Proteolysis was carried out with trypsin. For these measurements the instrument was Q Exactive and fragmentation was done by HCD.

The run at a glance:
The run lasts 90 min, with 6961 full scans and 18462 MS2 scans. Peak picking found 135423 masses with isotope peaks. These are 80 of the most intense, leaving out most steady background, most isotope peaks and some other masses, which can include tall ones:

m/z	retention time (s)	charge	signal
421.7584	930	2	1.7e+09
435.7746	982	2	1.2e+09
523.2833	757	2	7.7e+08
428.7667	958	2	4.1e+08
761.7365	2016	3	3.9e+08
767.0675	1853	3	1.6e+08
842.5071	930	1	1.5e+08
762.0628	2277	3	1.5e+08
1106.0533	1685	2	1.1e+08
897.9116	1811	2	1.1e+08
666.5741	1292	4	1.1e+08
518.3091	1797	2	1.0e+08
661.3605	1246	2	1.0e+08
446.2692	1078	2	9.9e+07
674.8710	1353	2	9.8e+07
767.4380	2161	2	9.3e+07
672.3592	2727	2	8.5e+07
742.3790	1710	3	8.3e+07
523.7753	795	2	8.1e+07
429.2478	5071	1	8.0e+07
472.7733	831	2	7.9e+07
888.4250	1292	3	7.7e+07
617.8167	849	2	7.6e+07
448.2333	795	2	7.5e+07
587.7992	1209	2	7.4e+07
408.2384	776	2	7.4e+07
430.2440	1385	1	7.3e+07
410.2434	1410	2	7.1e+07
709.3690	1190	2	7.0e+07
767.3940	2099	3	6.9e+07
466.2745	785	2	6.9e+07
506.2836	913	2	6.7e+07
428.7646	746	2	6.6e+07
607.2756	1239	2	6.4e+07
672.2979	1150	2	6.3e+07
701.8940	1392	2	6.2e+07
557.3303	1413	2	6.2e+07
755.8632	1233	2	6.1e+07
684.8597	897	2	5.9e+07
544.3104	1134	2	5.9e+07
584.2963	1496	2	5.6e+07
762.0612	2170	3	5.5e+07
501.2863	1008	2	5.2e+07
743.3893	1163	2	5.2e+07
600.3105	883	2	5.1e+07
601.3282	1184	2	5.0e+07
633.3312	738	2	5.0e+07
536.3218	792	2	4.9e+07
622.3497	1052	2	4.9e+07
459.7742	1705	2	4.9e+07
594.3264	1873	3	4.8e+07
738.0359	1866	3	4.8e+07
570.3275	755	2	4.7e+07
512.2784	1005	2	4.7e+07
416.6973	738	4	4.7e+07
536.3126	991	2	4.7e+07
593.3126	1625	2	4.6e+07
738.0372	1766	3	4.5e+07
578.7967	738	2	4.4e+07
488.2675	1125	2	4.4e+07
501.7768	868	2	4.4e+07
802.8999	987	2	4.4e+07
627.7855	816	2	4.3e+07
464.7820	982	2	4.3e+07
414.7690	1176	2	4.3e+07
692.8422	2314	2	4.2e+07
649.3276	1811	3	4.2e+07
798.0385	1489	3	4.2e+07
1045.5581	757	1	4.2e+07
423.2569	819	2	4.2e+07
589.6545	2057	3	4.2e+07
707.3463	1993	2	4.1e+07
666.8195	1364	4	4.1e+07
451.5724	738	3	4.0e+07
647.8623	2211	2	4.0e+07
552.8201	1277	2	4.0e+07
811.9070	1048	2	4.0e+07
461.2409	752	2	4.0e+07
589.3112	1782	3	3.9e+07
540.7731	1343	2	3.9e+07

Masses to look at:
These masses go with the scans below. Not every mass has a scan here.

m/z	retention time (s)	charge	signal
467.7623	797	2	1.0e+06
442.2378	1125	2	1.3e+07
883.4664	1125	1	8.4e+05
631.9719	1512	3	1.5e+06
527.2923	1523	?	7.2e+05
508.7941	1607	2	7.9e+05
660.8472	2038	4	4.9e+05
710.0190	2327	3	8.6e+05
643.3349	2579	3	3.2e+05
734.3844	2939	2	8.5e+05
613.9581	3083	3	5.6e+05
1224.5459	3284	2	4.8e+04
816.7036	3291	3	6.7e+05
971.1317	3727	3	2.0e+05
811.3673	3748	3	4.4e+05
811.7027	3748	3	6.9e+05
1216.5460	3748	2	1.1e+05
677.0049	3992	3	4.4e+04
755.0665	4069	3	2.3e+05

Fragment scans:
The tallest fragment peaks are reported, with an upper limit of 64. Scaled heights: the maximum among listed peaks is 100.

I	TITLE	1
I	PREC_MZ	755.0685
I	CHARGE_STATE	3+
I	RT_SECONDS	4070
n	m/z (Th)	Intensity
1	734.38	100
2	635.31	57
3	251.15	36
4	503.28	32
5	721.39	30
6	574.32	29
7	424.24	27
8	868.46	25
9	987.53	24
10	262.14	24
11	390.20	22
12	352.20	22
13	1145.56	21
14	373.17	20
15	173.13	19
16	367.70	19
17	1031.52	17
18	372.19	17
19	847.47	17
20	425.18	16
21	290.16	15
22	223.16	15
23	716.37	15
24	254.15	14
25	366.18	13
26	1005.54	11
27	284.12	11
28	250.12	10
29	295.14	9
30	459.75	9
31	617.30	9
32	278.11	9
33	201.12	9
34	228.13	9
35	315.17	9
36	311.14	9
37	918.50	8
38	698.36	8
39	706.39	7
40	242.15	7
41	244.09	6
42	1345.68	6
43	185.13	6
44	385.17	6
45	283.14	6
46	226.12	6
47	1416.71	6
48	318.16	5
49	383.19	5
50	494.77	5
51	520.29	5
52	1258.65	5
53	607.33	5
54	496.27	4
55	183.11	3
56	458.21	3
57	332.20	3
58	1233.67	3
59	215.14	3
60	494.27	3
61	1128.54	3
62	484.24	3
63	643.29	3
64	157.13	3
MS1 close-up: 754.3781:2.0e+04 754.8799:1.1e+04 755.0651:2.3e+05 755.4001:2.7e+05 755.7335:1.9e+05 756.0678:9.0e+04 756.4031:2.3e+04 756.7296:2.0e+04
Candidate: HLTPADVLASINYFFALQDK
Certainty: firm
Fragment matches:
m/z 262.14: y2 +DK
m/z 390.20: y3 +Q
m/z 503.28: y4 +L
m/z 574.32: y5 +A
m/z 721.39: y6 +F
m/z 868.46: y7 +F
m/z 1031.52: y8 +Y
m/z 1145.56: y9 +N
m/z 1258.65: y10 +I
m/z 1345.68: y11 +S
m/z 1416.71: y12 +A
m/z 251.15: b2 +HL
m/z 352.20: b3 +T
m/z 520.29: b5 +PA
m/z 635.31: b6 +D
m/z 318.16: b6++
m/z 734.38: b7 +V
m/z 367.70: b7++
m/z 847.47: b8 +L
m/z 424.24: b8++
m/z 918.50: b9 +A
m/z 459.75: b9++
m/z 1005.54: b10 +S
m/z 698.36: b13++ +INY
m/z 372.19: y3-H2O
m/z 373.17: y3-NH3
m/z 1128.54: y9-NH3
m/z 617.30: b6-H2O
m/z 716.37: b7-H2O
m/z 987.53: b10-H2O
m/z 494.27: b10-H2O++
m/z 223.16: a2
m/z 706.39: a7
m/z 157.13: LA-CO internal
m/z 173.13: SI-CO internal
m/z 183.11: SI-H2O internal
m/z 185.13: LA internal
m/z 201.12: SI internal
m/z 215.14: LT internal
m/z 228.13: IN internal
m/z 242.15: LQ internal
m/z 244.09: QD internal
m/z 250.12: NY-CO internal
m/z 278.11: NY internal
m/z 283.14: YF-CO internal
m/z 284.12: PAD internal
m/z 295.14: FF internal
m/z 311.14: YF internal
m/z 315.17: SIN internal
m/z 332.20: FAL internal
m/z 366.18: FFA internal
m/z 383.19: PADV internal
m/z 385.17: TPAD internal
m/z 425.18: NYF internal
m/z 458.21: YFF internal
m/z 496.27: PADVL internal

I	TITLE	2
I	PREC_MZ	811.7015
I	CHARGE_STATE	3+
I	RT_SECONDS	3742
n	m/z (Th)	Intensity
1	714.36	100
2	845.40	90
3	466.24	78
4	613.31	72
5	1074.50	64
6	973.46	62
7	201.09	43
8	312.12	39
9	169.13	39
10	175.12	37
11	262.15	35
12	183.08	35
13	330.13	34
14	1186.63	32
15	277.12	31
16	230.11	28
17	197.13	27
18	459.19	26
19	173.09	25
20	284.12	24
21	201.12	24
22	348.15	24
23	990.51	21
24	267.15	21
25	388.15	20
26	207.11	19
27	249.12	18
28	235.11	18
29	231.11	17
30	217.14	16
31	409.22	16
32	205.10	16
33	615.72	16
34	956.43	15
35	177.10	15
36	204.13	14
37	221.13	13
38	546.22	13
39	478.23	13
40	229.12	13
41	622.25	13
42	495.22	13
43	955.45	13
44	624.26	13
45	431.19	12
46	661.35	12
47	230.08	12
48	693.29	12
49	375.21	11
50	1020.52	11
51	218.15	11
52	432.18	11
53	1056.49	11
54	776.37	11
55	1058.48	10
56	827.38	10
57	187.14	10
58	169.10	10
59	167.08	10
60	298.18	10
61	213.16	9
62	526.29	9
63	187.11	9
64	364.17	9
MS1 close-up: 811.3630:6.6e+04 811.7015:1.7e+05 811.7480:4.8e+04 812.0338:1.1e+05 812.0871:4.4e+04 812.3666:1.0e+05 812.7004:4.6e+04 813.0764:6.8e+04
Candidate: EAEFFSFGTNDLTQMTFGFSR with an M+1 precursor
Certainty: good
Competing matches: EAEFFSFGTN[Deamidated]DLTQMTFGFSR (speculative)
The 1 Da shift has two readings: isotope or deamidation.
Fragment matches (top candidate):
m/z 175.12: y1 +R
m/z 262.15: y2 +S
m/z 409.22: y3 +F
m/z 466.24: y4 +G
m/z 613.31: y5 +F
m/z 714.36: y6 +T
m/z 845.40: y7 +M
m/z 973.46: y8 +Q
m/z 1074.50: y9 +T
m/z 201.09: b2 +EA
m/z 330.13: b3 +E
m/z 624.26: b5 +FF
m/z 827.38: y7-H2O
m/z 955.45: y8-H2O
m/z 956.43: y8-NH3
m/z 478.23: y8-H2O++
m/z 1056.49: y9-H2O
m/z 183.08: b2-H2O
m/z 312.12: b3-H2O
m/z 459.19: b4-H2O
m/z 693.29: b6-H2O
m/z 173.09: a2
m/z 177.10: FG-CO internal
m/z 201.12: DL-CO internal
m/z 205.10: FG internal
m/z 207.11: FS-CO internal
m/z 221.13: TF-CO internal
m/z 229.12: DL internal
m/z 230.08: ND internal
m/z 230.11: TQ internal
m/z 231.11: TF-H2O internal
m/z 235.11: FS internal
m/z 249.12: TF internal
m/z 277.12: EF internal
m/z 348.15: AEF internal
m/z 388.15: GTND internal
m/z 495.22: AEFF internal

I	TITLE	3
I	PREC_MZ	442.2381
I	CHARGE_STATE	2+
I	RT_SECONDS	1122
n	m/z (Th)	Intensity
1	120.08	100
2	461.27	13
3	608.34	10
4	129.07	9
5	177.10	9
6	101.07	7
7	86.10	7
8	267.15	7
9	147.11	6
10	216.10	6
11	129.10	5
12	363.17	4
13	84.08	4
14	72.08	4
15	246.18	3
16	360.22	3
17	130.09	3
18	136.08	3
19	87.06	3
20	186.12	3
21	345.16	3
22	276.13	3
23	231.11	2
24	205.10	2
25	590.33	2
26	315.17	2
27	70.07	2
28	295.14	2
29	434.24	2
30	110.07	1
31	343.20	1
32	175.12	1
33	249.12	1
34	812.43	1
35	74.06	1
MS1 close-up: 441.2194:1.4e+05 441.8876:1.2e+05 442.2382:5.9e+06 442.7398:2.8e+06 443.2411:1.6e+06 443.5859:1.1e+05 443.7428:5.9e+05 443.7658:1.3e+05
Candidate: AGFFTNVK
Certainty: firm
Fragment matches:
m/z 147.11: y1 +K
m/z 246.18: y2 +V
m/z 360.22: y3 +N
m/z 461.27: y4 +T
m/z 608.34: y5 +F
m/z 812.43: y7 +GF
m/z 129.07: b2 +AG
m/z 276.13: b3 +F
m/z 129.10: y1-H2O
m/z 130.09: y1-NH3
m/z 343.20: y3-NH3
m/z 590.33: y5-H2O
m/z 101.07: a2
m/z 177.10: GF-CO internal
m/z 205.10: GF internal
m/z 216.10: TN internal
m/z 231.11: FT-H2O internal
m/z 249.12: FT internal
m/z 267.15: FF-CO internal
m/z 295.14: FF internal
m/z 315.17: TNV internal
m/z 345.16: FTN-H2O internal
m/z 363.17: FTN internal
m/z 72.08: V immonium
m/z 74.06: T immonium
m/z 84.08: K-NH3 immonium
m/z 87.06: N immonium
m/z 120.08: F immonium

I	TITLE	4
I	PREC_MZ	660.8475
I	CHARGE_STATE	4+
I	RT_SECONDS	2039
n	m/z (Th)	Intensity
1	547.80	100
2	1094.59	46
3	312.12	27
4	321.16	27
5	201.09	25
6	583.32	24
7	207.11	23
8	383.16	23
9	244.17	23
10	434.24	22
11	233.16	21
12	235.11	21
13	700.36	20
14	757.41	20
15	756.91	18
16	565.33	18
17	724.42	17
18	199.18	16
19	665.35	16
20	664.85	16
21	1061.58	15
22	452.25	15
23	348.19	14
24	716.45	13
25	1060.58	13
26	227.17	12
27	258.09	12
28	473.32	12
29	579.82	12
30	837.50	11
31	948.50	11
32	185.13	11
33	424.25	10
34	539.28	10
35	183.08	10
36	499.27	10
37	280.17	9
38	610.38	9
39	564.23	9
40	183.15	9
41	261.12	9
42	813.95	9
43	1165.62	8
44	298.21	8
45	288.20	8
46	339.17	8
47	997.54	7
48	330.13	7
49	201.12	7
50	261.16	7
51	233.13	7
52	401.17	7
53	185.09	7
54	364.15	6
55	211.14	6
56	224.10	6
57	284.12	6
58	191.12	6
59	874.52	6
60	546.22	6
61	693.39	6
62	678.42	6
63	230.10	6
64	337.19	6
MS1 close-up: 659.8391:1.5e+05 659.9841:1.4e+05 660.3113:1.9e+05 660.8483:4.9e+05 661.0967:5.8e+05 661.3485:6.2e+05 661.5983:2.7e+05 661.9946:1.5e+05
Candidate: EAEAYPGPSLIIAYAPC[Carbamidomethyl]INHGLKR
Certainty: firm
Fragment matches:
m/z 473.32: y4
m/z 610.38: y5 +H
m/z 724.42: y6 +N
m/z 837.50: y7 +I
m/z 997.54: y8 +C[Carbamidomethyl]
m/z 499.27: y8++
m/z 1094.59: y9 +P
m/z 547.80: y9++
m/z 1165.62: y10 +A
m/z 583.32: y10++
m/z 664.85: y11++ +Y
m/z 700.36: y12++ +A
m/z 756.91: y13++ +I
m/z 201.09: b2 +EA
m/z 330.13: b3 +E
m/z 401.17: b4 +A
m/z 564.23: b5 +Y
m/z 539.28: y9-NH3++
m/z 183.08: b2-H2O
m/z 312.12: b3-H2O
m/z 383.16: b4-H2O
m/z 546.22: b5-H2O
m/z 185.09: PS internal
m/z 185.13: IA internal
m/z 199.18: LI-CO internal
m/z 201.12: SL internal
m/z 207.11: AY-CO internal
m/z 227.17: LI internal
m/z 230.10: PC[Carbamidomethyl]-CO internal
m/z 233.13: YP-CO internal
m/z 235.11: AY internal
m/z 258.09: PC[Carbamidomethyl] internal
m/z 261.12: YP internal
m/z 298.21: IIA internal
m/z 339.17: PGPS internal
m/z 348.19: IAY internal
m/z 364.15: EAY internal
m/z 452.25: PGPSL internal
m/z 565.33: PGPSLI internal
m/z 665.35: y11++ iso1
m/z 757.41: y13++ iso1

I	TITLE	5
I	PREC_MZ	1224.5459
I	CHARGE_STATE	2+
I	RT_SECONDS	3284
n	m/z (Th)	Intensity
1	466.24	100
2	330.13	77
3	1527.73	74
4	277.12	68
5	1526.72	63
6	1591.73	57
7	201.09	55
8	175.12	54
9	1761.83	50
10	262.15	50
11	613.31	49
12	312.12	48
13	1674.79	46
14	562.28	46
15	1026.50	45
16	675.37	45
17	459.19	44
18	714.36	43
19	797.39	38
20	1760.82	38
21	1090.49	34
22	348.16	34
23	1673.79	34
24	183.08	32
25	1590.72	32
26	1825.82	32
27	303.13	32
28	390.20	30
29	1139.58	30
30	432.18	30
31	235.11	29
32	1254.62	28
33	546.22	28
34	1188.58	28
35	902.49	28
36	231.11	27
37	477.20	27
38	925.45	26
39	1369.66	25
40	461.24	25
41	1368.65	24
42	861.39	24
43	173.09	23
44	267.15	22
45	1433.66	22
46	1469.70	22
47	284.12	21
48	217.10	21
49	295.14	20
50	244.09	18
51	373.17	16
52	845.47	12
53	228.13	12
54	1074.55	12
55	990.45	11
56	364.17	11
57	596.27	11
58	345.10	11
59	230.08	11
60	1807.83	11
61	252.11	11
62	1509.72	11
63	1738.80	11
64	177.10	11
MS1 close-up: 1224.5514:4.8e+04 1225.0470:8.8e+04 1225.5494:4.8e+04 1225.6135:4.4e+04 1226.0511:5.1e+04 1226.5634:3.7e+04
Candidate: EAEFFSFGTNDLTQM[Oxidation]TFGFSR
Certainty: firm
Fragment matches:
m/z 175.12: y1 +R
m/z 262.15: y2 +S
m/z 466.24: y4 +GF
m/z 613.31: y5 +F
m/z 714.36: y6 +T
m/z 861.39: y7 +M[Oxidation]
m/z 1090.49: y9 +TQ
m/z 1590.72: y14
m/z 201.09: b2 +EA
m/z 330.13: b3 +E
m/z 477.20: b4 +F
m/z 797.39: y7-CH4SO
m/z 925.45: y8-CH4SO
m/z 1026.50: y9-CH4SO
m/z 1139.58: y10-CH4SO
m/z 1254.62: y11-CH4SO
m/z 1368.65: y12-CH4SO
m/z 1469.70: y13-CH4SO
m/z 1526.72: y14-CH4SO
m/z 1673.79: y15-CH4SO
m/z 1760.82: y16-CH4SO
m/z 183.08: b2-H2O
m/z 312.12: b3-H2O
m/z 459.19: b4-H2O
m/z 173.09: a2
m/z 348.16: AEF internal
m/z 1369.66: y12-CH4SO iso1
m/z 1527.73: y14-CH4SO iso1
m/z 1591.73: y14 iso1
m/z 1674.79: y15-CH4SO iso1
m/z 1761.83: y16-CH4SO iso1

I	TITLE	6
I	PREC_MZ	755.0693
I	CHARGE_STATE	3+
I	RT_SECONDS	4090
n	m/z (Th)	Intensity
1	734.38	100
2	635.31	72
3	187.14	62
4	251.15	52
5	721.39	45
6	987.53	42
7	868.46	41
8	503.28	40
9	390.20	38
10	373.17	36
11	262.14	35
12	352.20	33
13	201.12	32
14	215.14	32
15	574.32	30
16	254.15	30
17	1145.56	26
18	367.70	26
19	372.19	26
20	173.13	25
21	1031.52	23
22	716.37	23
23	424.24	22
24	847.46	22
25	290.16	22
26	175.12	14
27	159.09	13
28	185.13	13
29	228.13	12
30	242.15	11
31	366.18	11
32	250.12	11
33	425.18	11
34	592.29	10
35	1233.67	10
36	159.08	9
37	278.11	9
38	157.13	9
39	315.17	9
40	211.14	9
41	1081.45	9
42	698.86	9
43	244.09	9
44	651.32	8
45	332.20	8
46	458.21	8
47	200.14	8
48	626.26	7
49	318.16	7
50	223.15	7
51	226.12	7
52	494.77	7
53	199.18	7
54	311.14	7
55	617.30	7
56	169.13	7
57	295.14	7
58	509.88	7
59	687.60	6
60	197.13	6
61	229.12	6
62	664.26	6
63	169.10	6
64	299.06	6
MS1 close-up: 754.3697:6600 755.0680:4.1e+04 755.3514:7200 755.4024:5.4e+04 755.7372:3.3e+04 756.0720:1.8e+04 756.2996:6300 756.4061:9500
Same precursor as scan 1 and at about the same time. Shared peaks include scan 1's y2, y3, y4, y5, y6, y7, y8 and y9.
Candidate: HLTPADVLASINYFFALQDK
Certainty: good
Fragment matches:
m/z 262.14: y2 +DK
m/z 390.20: y3 +Q
m/z 503.28: y4 +L
m/z 574.32: y5 +A
m/z 721.39: y6 +F
m/z 868.46: y7 +F
m/z 1031.52: y8 +Y
m/z 1145.56: y9 +N
m/z 251.15: b2 +HL
m/z 352.20: b3 +T
m/z 635.31: b6 +PAD
m/z 318.16: b6++
m/z 734.38: b7 +V
m/z 367.70: b7++
m/z 847.46: b8 +L
m/z 424.24: b8++
m/z 372.19: y3-H2O
m/z 373.17: y3-NH3
m/z 617.30: b6-H2O
m/z 716.37: b7-H2O
m/z 987.53: b10-H2O
m/z 223.15: a2
m/z 157.13: LA-CO internal
m/z 159.08: AS internal
m/z 169.10: PA internal
m/z 173.13: SI-CO internal
m/z 185.13: LA internal
m/z 187.14: LT-CO internal
m/z 197.13: LT-H2O internal
m/z 200.14: IN-CO internal
m/z 201.12: SI internal
m/z 215.14: LT internal
m/z 228.13: IN internal
m/z 242.15: LQ internal
m/z 244.09: QD internal
m/z 250.12: NY-CO internal
m/z 278.11: NY internal
m/z 295.14: FF internal
m/z 311.14: YF internal
m/z 315.17: SIN internal
m/z 332.20: FAL internal
m/z 366.18: FFA internal
m/z 425.18: NYF internal
m/z 458.21: YFF internal

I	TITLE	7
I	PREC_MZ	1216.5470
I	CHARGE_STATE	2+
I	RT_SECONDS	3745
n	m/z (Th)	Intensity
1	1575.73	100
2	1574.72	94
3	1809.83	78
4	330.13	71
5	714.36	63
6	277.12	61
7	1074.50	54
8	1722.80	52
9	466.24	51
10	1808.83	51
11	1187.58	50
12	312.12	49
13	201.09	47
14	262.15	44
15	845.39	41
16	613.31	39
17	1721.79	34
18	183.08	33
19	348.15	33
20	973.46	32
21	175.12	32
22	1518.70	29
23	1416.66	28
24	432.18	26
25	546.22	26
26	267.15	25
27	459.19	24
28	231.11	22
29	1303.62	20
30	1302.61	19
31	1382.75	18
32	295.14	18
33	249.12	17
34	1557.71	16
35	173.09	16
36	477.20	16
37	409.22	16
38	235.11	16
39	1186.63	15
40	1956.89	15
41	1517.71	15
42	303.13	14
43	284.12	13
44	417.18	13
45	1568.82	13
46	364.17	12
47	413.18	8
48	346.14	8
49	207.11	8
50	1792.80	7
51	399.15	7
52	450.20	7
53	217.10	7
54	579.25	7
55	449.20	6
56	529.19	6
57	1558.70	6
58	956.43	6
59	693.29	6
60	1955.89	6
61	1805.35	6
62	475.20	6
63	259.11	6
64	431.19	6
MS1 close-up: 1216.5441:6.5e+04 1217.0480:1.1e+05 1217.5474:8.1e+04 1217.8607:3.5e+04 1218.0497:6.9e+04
Against scan 5, the neutral mass is about 16.00 Da lighter. Shared peaks include that scan's b2, b3, b4, y1, y2, y4, y5 and y6. Shifted by that mass: scan 5's y7 to 845.39, y9 to 1074.50, y14 to 1574.72.
Candidate: EAEFFSFGTNDLTQMTFGFSR
Certainty: firm
Fragment matches:
m/z 175.12: y1 +R
m/z 262.15: y2 +S
m/z 409.22: y3 +F
m/z 466.24: y4 +G
m/z 613.31: y5 +F
m/z 714.36: y6 +T
m/z 845.39: y7 +M
m/z 973.46: y8 +Q
m/z 1074.50: y9 +T
m/z 1187.58: y10 +L
m/z 1302.61: y11 +D
m/z 1416.66: y12 +N
m/z 1517.71: y13 +T
m/z 1574.72: y14 +G
m/z 1721.79: y15 +F
m/z 1808.83: y16 +S
m/z 1955.89: y17 +F
m/z 201.09: b2 +EA
m/z 330.13: b3 +E
m/z 477.20: b4 +F
m/z 956.43: y8-NH3
m/z 183.08: b2-H2O
m/z 312.12: b3-H2O
m/z 459.19: b4-H2O
m/z 693.29: b6-H2O
m/z 173.09: a2
m/z 449.20: a4
m/z 207.11: FS-CO internal
m/z 217.10: FS-H2O internal
m/z 231.11: TF-H2O internal
m/z 235.11: FS internal
m/z 249.12: TF internal
m/z 259.11: EF-H2O internal
m/z 267.15: FF-CO internal
m/z 277.12: EF internal
m/z 295.14: FF internal
m/z 348.15: AEF internal
m/z 1303.62: y11 iso1
m/z 1575.73: y14 iso1
m/z 1722.80: y15 iso1
m/z 1809.83: y16 iso1

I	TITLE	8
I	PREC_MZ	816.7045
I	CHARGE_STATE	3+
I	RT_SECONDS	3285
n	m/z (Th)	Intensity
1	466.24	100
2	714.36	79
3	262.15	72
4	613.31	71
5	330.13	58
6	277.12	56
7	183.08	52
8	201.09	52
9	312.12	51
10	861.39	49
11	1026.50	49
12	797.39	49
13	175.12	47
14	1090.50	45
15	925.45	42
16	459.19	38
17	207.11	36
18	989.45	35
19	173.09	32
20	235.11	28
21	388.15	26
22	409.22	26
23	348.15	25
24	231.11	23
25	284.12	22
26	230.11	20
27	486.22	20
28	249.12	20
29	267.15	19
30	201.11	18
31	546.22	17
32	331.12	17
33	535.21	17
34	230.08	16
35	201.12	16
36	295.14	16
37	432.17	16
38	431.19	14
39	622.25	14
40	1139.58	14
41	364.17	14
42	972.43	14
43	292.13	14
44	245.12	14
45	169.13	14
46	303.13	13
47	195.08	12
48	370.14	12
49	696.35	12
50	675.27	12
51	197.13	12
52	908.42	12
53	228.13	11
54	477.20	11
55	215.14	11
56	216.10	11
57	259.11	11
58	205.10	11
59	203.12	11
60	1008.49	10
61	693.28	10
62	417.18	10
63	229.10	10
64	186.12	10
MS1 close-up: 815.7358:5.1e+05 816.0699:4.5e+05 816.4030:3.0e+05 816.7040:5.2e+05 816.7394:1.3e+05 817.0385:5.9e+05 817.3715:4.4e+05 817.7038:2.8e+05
The same neutral mass as scan 5, in a different charge state and at about the same time. Shared peaks include scan 5's b4, y1, y2, y4, y5, y6, y7 and y9.
Candidate: EAEFFSFGTNDLTQM[Oxidation]TFGFSR
Certainty: good
Fragment matches:
m/z 175.12: y1 +R
m/z 262.15: y2 +S
m/z 409.22: y3 +F
m/z 466.24: y4 +G
m/z 613.31: y5 +F
m/z 714.36: y6 +T
m/z 861.39: y7 +M[Oxidation]
m/z 989.45: y8 +Q
m/z 1090.50: y9 +T
m/z 201.09: b2 +EA
m/z 330.13: b3 +E
m/z 477.20: b4 +F
m/z 245.12: y2-NH3
m/z 696.35: y6-H2O
m/z 797.39: y7-CH4SO
m/z 925.45: y8-CH4SO
m/z 972.43: y8-NH3
m/z 486.22: y8-H2O++
m/z 1026.50: y9-CH4SO
m/z 1139.58: y10-CH4SO
m/z 183.08: b2-H2O
m/z 312.12: b3-H2O
m/z 459.19: b4-H2O
m/z 693.28: b6-H2O
m/z 173.09: a2
m/z 197.13: LT-H2O internal
m/z 205.10: FG internal
m/z 207.11: FS-CO internal
m/z 215.14: LT internal
m/z 216.10: TN internal
m/z 230.08: ND internal
m/z 230.11: TQ internal
m/z 231.11: TF-H2O internal
m/z 235.11: FS internal
m/z 249.12: TF internal
m/z 259.11: EF-H2O internal
m/z 267.15: FF-CO internal
m/z 277.12: EF internal
m/z 292.13: SFG internal
m/z 295.14: FF internal
m/z 331.12: TND internal
m/z 348.15: AEF internal
m/z 388.15: GTND internal

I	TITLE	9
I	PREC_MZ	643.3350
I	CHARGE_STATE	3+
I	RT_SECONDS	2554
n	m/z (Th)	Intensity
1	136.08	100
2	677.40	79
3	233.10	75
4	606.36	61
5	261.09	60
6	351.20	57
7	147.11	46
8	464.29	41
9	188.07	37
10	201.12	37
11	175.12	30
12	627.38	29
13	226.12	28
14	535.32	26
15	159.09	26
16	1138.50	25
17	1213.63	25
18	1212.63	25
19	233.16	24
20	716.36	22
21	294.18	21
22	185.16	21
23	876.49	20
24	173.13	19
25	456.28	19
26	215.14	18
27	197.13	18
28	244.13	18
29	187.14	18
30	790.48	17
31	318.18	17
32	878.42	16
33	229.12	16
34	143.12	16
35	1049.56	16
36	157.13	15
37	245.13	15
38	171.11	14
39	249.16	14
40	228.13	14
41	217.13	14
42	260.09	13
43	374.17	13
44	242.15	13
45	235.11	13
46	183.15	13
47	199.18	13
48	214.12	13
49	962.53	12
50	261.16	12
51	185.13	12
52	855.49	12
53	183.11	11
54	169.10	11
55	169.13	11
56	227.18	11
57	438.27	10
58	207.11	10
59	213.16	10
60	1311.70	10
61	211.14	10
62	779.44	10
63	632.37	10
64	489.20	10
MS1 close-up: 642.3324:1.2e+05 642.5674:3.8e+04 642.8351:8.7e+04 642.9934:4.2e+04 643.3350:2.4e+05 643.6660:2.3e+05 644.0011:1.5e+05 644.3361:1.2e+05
Candidate: EELDKVYSGDIAAAIGFK with an M+2 precursor
Certainty: firm
Fragment matches:
m/z 147.11: y1 +K
m/z 294.18: y2 +F
m/z 351.20: y3 +G
m/z 464.29: y4 +I
m/z 535.32: y5 +A
m/z 606.36: y6 +A
m/z 677.40: y7 +A
m/z 790.48: y8 +I
m/z 962.53: y10 +GD
m/z 1049.56: y11 +S
m/z 1212.63: y12 +Y
m/z 1311.70: y13 +V
m/z 214.12: AAA internal
m/z 242.15: AIG internal
m/z 260.09: SGD internal
m/z 318.18: IGF internal
m/z 456.28: LDKV internal
m/z 136.08: Y immonium
m/z 1213.63: y12 iso1

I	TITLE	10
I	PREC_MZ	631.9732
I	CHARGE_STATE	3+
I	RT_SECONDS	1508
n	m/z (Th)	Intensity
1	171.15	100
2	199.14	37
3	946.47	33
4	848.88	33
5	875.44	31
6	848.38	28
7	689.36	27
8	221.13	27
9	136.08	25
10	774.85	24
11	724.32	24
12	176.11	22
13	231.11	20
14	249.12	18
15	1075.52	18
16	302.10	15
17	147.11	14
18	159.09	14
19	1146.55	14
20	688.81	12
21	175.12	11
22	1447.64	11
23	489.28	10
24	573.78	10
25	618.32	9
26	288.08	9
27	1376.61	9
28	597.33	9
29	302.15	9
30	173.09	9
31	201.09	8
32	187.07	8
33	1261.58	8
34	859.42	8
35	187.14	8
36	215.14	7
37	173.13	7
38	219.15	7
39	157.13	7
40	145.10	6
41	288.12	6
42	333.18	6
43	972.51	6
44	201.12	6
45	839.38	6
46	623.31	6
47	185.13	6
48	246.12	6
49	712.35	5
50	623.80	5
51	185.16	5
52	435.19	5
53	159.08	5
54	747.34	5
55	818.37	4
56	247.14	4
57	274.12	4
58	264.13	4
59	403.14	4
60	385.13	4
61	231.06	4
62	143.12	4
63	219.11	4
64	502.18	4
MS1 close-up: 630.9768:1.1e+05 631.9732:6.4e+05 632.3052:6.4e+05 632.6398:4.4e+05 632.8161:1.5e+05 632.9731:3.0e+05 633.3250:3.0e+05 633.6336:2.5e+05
Candidate: VVFTAEDAEAWN[Deamidated]ARGEK
Certainty: tentative
Fragment matches:
m/z 147.11: y1 +K
m/z 333.18: y3 +GE
m/z 489.28: y4 +R
m/z 1376.61: y12
m/z 688.81: y12++
m/z 1447.64: y13 +A
m/z 724.32: y13++
m/z 774.85: y14++ +T
m/z 848.38: y15++ +F
m/z 199.14: b2 +VV
m/z 839.38: y15-H2O++
m/z 171.15: a2
m/z 159.09: W immonium
m/z 848.88: y15++ iso1

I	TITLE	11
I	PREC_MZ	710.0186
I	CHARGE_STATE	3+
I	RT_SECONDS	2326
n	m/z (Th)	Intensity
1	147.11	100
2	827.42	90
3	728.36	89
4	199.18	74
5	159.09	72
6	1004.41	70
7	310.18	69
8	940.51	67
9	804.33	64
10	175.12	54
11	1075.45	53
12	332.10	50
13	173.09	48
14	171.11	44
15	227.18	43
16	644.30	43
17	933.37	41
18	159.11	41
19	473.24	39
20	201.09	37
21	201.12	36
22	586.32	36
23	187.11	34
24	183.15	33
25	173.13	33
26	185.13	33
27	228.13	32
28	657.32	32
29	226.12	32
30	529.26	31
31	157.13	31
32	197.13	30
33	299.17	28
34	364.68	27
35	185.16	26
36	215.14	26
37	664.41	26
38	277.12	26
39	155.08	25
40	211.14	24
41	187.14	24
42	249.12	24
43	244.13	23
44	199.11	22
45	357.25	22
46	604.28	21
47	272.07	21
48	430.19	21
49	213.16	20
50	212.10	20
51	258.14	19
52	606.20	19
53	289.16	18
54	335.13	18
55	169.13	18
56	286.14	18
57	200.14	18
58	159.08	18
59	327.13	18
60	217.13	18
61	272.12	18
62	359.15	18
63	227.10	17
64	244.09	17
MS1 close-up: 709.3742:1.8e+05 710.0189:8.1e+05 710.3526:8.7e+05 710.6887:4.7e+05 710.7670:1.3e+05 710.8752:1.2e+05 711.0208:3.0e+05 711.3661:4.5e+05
Candidate: DKDAVQAVLLAAEC[Carbamidomethyl]GNYYK
Certainty: firm
Fragment matches:
m/z 147.11: y1 +K
m/z 310.18: y2 +Y
m/z 473.24: y3 +Y
m/z 644.30: y5 +GN
m/z 804.33: y6 +C[Carbamidomethyl]
m/z 933.37: y7 +E
m/z 1004.41: y8 +A
m/z 1075.45: y9 +A
m/z 244.13: b2 +DK
m/z 359.15: b3 +D
m/z 430.19: b4 +A
m/z 529.26: b5 +V
m/z 657.32: b6 +Q
m/z 728.36: b7 +A
m/z 364.68: b7++
m/z 827.42: b8 +V
m/z 940.51: b9 +L
m/z 226.12: b2-H2O
m/z 227.10: b2-NH3
m/z 157.13: LA-CO internal
m/z 171.11: AV internal
m/z 173.09: AE-CO internal
m/z 185.13: LA internal
m/z 185.16: VL-CO internal
m/z 199.18: LL-CO internal
m/z 200.14: VQ-CO internal
m/z 201.09: AE internal
m/z 213.16: VL internal
m/z 227.18: LL internal
m/z 228.13: VQ internal
m/z 272.12: AAE internal
m/z 286.14: DAV internal
m/z 299.17: AVQ internal
m/z 332.10: C[Carbamidomethyl]GN internal
m/z 335.13: GNY internal

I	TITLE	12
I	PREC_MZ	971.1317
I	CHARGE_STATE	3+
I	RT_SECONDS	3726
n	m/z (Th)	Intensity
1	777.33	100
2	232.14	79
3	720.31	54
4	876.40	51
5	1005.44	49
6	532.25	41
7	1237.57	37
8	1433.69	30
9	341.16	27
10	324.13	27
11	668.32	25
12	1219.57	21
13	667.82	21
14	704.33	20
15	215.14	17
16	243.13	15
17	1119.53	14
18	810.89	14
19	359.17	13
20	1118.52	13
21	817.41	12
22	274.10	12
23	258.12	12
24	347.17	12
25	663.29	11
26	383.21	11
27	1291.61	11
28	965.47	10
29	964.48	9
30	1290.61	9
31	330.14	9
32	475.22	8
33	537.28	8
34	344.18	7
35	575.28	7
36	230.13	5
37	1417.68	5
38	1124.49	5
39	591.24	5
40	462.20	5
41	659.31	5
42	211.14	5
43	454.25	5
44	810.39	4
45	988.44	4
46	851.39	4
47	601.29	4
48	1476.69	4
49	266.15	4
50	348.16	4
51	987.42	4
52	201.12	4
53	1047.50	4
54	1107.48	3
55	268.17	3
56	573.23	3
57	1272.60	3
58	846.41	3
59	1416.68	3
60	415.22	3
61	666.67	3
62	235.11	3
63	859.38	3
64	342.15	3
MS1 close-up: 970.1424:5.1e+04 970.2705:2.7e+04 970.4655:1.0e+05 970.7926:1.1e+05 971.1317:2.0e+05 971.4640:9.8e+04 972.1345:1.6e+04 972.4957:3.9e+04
Candidate: IPSYNELFTGDPVWATLEVGGMGQDGR with an M+2 precursor
Certainty: firm
Fragment matches:
m/z 232.14: y2 +GR
m/z 347.17: y3 +D
m/z 475.22: y4 +Q
m/z 532.25: y5 +G
m/z 663.29: y6 +M
m/z 720.31: y7 +G
m/z 777.33: y8 +G
m/z 876.40: y9 +V
m/z 1005.44: y10 +E
m/z 1118.52: y11 +L
m/z 1219.57: y12 +T
m/z 1290.61: y13 +A
m/z 1476.69: y14 +W
m/z 211.14: b2 +IP
m/z 575.28: b5 +SYN
m/z 704.33: b6 +E
m/z 817.41: b7 +L
m/z 964.48: b8 +F
m/z 1237.57: b11 +TGD
m/z 1433.69: b13 +PV
m/z 330.14: y3-NH3
m/z 859.38: y9-NH3
m/z 987.42: y10-H2O
m/z 1272.60: y13-H2O
m/z 1416.68: b13-NH3
m/z 215.14: TL internal
m/z 230.13: WA-CO internal
m/z 243.13: EL internal
m/z 258.12: WA internal
m/z 274.10: TGD internal
m/z 341.16: WAT-H2O internal
m/z 344.18: TLE internal
m/z 348.16: PSY internal
m/z 359.17: WAT internal
m/z 383.21: PVW internal
m/z 415.22: ATLE internal
m/z 454.25: PVWA internal
m/z 462.20: PSYN internal
m/z 591.24: PSYNE internal
m/z 965.47: b8 iso1
m/z 1119.53: y11 iso1
m/z 1291.61: y13 iso1
m/z 1417.68: b13-NH3 iso1

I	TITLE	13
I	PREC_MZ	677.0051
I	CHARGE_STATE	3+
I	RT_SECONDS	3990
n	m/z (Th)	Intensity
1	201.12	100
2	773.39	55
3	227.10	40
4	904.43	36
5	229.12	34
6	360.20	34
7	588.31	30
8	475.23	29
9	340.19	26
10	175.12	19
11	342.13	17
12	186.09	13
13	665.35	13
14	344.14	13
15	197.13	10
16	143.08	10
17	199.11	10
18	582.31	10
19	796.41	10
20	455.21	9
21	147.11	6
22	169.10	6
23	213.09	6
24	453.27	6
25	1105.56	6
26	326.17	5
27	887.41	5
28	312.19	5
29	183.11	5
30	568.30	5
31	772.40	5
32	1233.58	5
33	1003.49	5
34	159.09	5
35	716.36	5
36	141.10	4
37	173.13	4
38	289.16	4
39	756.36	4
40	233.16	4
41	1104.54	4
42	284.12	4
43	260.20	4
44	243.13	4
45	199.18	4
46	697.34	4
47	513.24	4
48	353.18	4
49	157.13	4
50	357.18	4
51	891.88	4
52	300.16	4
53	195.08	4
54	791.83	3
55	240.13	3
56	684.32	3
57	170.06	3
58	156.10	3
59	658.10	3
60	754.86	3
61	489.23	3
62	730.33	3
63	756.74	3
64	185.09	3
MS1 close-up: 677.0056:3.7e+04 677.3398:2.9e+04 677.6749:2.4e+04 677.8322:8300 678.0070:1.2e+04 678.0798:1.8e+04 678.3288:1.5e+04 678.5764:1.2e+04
Candidate: DLDPEILETVMGQLDANR
Certainty: firm
Fragment matches:
m/z 175.12: y1 +R
m/z 289.16: y2 +N
m/z 360.20: y3 +A
m/z 475.23: y4 +D
m/z 588.31: y5 +L
m/z 716.36: y6 +Q
m/z 773.39: y7 +G
m/z 904.43: y8 +M
m/z 1003.49: y9 +V
m/z 1104.54: y10 +T
m/z 1233.58: y11 +E
m/z 229.12: b2 +DL
m/z 344.14: b3 +D
m/z 796.41: b7
m/z 756.36: y7-NH3
m/z 887.41: y8-NH3
m/z 201.12: a2
m/z 185.09: DP-CO internal
m/z 186.09: GQ internal
m/z 199.11: PE-CO internal
m/z 213.09: DP internal
m/z 227.10: PE internal
m/z 243.13: EI internal
m/z 300.16: LDA internal
m/z 326.17: LDP internal
m/z 340.19: PEI internal
m/z 342.13: DPE internal
m/z 357.18: QLD internal
m/z 453.27: PEIL internal
m/z 455.21: LDPE internal
m/z 582.31: PEILE internal

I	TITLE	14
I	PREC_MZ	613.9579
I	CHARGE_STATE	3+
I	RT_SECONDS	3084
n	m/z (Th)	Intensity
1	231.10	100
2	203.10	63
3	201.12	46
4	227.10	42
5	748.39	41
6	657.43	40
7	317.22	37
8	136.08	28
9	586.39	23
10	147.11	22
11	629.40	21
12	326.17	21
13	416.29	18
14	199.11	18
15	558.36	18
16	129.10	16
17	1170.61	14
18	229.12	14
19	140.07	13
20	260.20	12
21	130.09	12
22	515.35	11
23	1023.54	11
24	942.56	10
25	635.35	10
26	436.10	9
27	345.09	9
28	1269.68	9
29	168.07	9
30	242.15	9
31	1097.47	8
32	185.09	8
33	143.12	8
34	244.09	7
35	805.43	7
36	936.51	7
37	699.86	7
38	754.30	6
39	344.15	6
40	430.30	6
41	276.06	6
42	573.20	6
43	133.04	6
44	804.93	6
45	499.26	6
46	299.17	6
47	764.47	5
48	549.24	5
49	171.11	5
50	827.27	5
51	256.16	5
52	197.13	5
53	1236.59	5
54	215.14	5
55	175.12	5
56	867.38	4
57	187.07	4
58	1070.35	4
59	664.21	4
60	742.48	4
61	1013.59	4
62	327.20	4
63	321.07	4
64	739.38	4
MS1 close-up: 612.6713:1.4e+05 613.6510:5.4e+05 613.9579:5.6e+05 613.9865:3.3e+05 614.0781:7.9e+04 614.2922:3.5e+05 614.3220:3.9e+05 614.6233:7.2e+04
Candidate: DIDC[Carbamidomethyl]C[Carbamidomethyl]YAGDIAAVVGLK
Certainty: firm
Fragment matches:
m/z 147.11: y1 +K
m/z 260.20: y2 +L
m/z 317.22: y3 +G
m/z 416.29: y4 +V
m/z 515.35: y5 +V
m/z 586.39: y6 +A
m/z 657.43: y7 +A
m/z 942.56: y10 +GDI
m/z 1013.59: y11 +A
m/z 229.12: b2 +DI
m/z 344.15: b3 +D
m/z 664.21: b5 +C[Carbamidomethyl]C[Carbamidomethyl]
m/z 827.27: b6 +Y
m/z 1070.35: b9 +AGD
m/z 129.10: y1-H2O
m/z 130.09: y1-NH3
m/z 201.12: a2
m/z 242.15: AAV internal
m/z 244.09: AGD internal
m/z 256.16: IAA internal
m/z 327.20: AVVG internal
m/z 436.10: DC[Carbamidomethyl]C[Carbamidomethyl] internal
m/z 133.04: C(cam) immonium
m/z 136.08: Y immonium

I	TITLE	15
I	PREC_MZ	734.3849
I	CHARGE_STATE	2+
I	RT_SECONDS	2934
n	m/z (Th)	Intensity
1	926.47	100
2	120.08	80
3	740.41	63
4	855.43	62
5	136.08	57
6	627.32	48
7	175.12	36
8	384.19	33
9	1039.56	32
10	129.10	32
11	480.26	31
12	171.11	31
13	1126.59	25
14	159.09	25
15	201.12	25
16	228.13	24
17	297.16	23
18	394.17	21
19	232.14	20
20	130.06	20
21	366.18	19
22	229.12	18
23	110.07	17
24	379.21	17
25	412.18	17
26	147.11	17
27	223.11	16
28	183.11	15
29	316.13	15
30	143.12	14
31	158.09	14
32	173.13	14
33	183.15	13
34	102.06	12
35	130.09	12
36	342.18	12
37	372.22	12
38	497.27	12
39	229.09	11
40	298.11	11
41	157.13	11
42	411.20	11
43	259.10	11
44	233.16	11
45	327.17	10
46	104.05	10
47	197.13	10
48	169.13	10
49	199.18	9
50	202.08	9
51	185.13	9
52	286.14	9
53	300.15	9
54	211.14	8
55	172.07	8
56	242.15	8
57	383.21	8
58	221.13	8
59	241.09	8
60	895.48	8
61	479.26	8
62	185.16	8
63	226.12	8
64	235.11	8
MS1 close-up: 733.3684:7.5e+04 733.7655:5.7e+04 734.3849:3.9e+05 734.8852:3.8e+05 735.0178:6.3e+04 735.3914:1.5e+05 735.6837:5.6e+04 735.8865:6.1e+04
Candidate: LGGNSLADIFTFGR
Certainty: firm
Fragment matches:
m/z 175.12: y1 +R
m/z 232.14: y2 +G
m/z 379.21: y3 +F
m/z 480.26: y4 +T
m/z 627.32: y5 +F
m/z 740.41: y6 +I
m/z 855.43: y7 +D
m/z 926.47: y8 +A
m/z 1039.56: y9 +L
m/z 1126.59: y10 +S
m/z 171.11: b2 +LG
m/z 228.13: b3 +G
m/z 342.18: b4 +N
m/z 158.09: y1-NH3
m/z 411.20: b5-H2O
m/z 412.18: b5-NH3
m/z 143.12: a2
m/z 157.13: LA-CO internal
m/z 172.07: GN internal
m/z 173.13: SL-CO internal
m/z 183.11: SL-H2O internal
m/z 185.13: LA internal
m/z 201.12: SL internal
m/z 202.08: NS internal
m/z 229.09: GGN internal
m/z 229.12: DI internal
m/z 241.09: GNS-H2O internal
m/z 259.10: GNS internal
m/z 300.15: LAD internal
m/z 316.13: GGNS internal
m/z 120.08: F immonium

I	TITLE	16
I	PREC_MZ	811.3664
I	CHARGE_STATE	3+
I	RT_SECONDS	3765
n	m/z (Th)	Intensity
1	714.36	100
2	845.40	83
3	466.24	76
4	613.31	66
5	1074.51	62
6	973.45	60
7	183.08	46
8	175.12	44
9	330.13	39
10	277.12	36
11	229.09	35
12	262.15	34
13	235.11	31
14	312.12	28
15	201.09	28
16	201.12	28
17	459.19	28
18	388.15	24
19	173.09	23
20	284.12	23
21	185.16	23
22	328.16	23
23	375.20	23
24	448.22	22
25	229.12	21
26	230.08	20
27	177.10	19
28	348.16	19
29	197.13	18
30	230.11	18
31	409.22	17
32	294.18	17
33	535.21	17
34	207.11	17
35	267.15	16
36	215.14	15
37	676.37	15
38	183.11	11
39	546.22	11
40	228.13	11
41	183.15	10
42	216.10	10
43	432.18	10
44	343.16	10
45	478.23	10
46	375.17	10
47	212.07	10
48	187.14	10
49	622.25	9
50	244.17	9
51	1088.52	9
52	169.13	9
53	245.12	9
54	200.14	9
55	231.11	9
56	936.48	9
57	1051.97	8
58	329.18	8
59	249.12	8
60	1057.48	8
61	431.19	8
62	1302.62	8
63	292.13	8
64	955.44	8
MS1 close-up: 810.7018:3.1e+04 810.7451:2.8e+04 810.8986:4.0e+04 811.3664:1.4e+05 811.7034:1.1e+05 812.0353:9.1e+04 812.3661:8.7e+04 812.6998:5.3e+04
Same neutral mass as scan 7, in a different charge state and at about the same time. The peaks in common include that scan's y3, y4, y5, y6, y7, y8, y9 and y11.
Candidate: EAEFFSFGTNDLTQMTFGFSR
Certainty: firm
Fragment matches:
m/z 175.12: y1 +R
m/z 262.15: y2 +S
m/z 409.22: y3 +F
m/z 466.24: y4 +G
m/z 613.31: y5 +F
m/z 714.36: y6 +T
m/z 845.40: y7 +M
m/z 973.45: y8 +Q
m/z 1074.51: y9 +T
m/z 1302.62: y11 +DL
m/z 201.09: b2 +EA
m/z 330.13: b3 +E
m/z 245.12: y2-NH3
m/z 955.44: y8-H2O
m/z 478.23: y8-H2O++
m/z 1057.48: y9-NH3
m/z 183.08: b2-H2O
m/z 312.12: b3-H2O
m/z 459.19: b4-H2O
m/z 173.09: a2
m/z 187.14: LT-CO internal
m/z 197.13: LT-H2O internal
m/z 201.12: DL-CO internal
m/z 207.11: FS-CO internal
m/z 215.14: LT internal
m/z 216.10: TN internal
m/z 229.12: DL internal
m/z 230.08: ND internal
m/z 230.11: TQ internal
m/z 231.11: TF-H2O internal
m/z 235.11: FS internal
m/z 249.12: TF internal
m/z 277.12: EF internal
m/z 292.13: SFG internal
m/z 343.16: NDL internal
m/z 348.16: AEF internal
m/z 388.15: GTND internal

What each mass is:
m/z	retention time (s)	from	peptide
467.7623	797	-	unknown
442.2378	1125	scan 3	AGFFTNVK
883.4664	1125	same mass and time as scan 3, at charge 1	AGFFTNVK
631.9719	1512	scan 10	VVFTAEDAEAWN[Deamidated]ARGEK (uncertain)
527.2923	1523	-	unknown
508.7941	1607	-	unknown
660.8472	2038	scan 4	EAEAYPGPSLIIAYAPC[Carbamidomethyl]INHGLKR
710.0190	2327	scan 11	DKDAVQAVLLAAEC[Carbamidomethyl]GNYYK
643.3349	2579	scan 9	EELDKVYSGDIAAAIGFK with an M+2 precursor
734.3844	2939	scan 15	LGGNSLADIFTFGR
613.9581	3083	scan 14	DIDC[Carbamidomethyl]C[Carbamidomethyl]YAGDIAAVVGLK
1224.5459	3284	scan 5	EAEFFSFGTNDLTQM[Oxidation]TFGFSR
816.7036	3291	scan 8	EAEFFSFGTNDLTQM[Oxidation]TFGFSR
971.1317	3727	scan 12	IPSYNELFTGDPVWATLEVGGMGQDGR with an M+2 precursor
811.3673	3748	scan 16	EAEFFSFGTNDLTQMTFGFSR
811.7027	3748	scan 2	EAEFFSFGTNDLTQMTFGFSR with an M+1 precursor
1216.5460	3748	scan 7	EAEFFSFGTNDLTQMTFGFSR
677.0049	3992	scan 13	DLDPEILETVMGQLDANR
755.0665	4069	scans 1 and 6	HLTPADVLASINYFFALQDK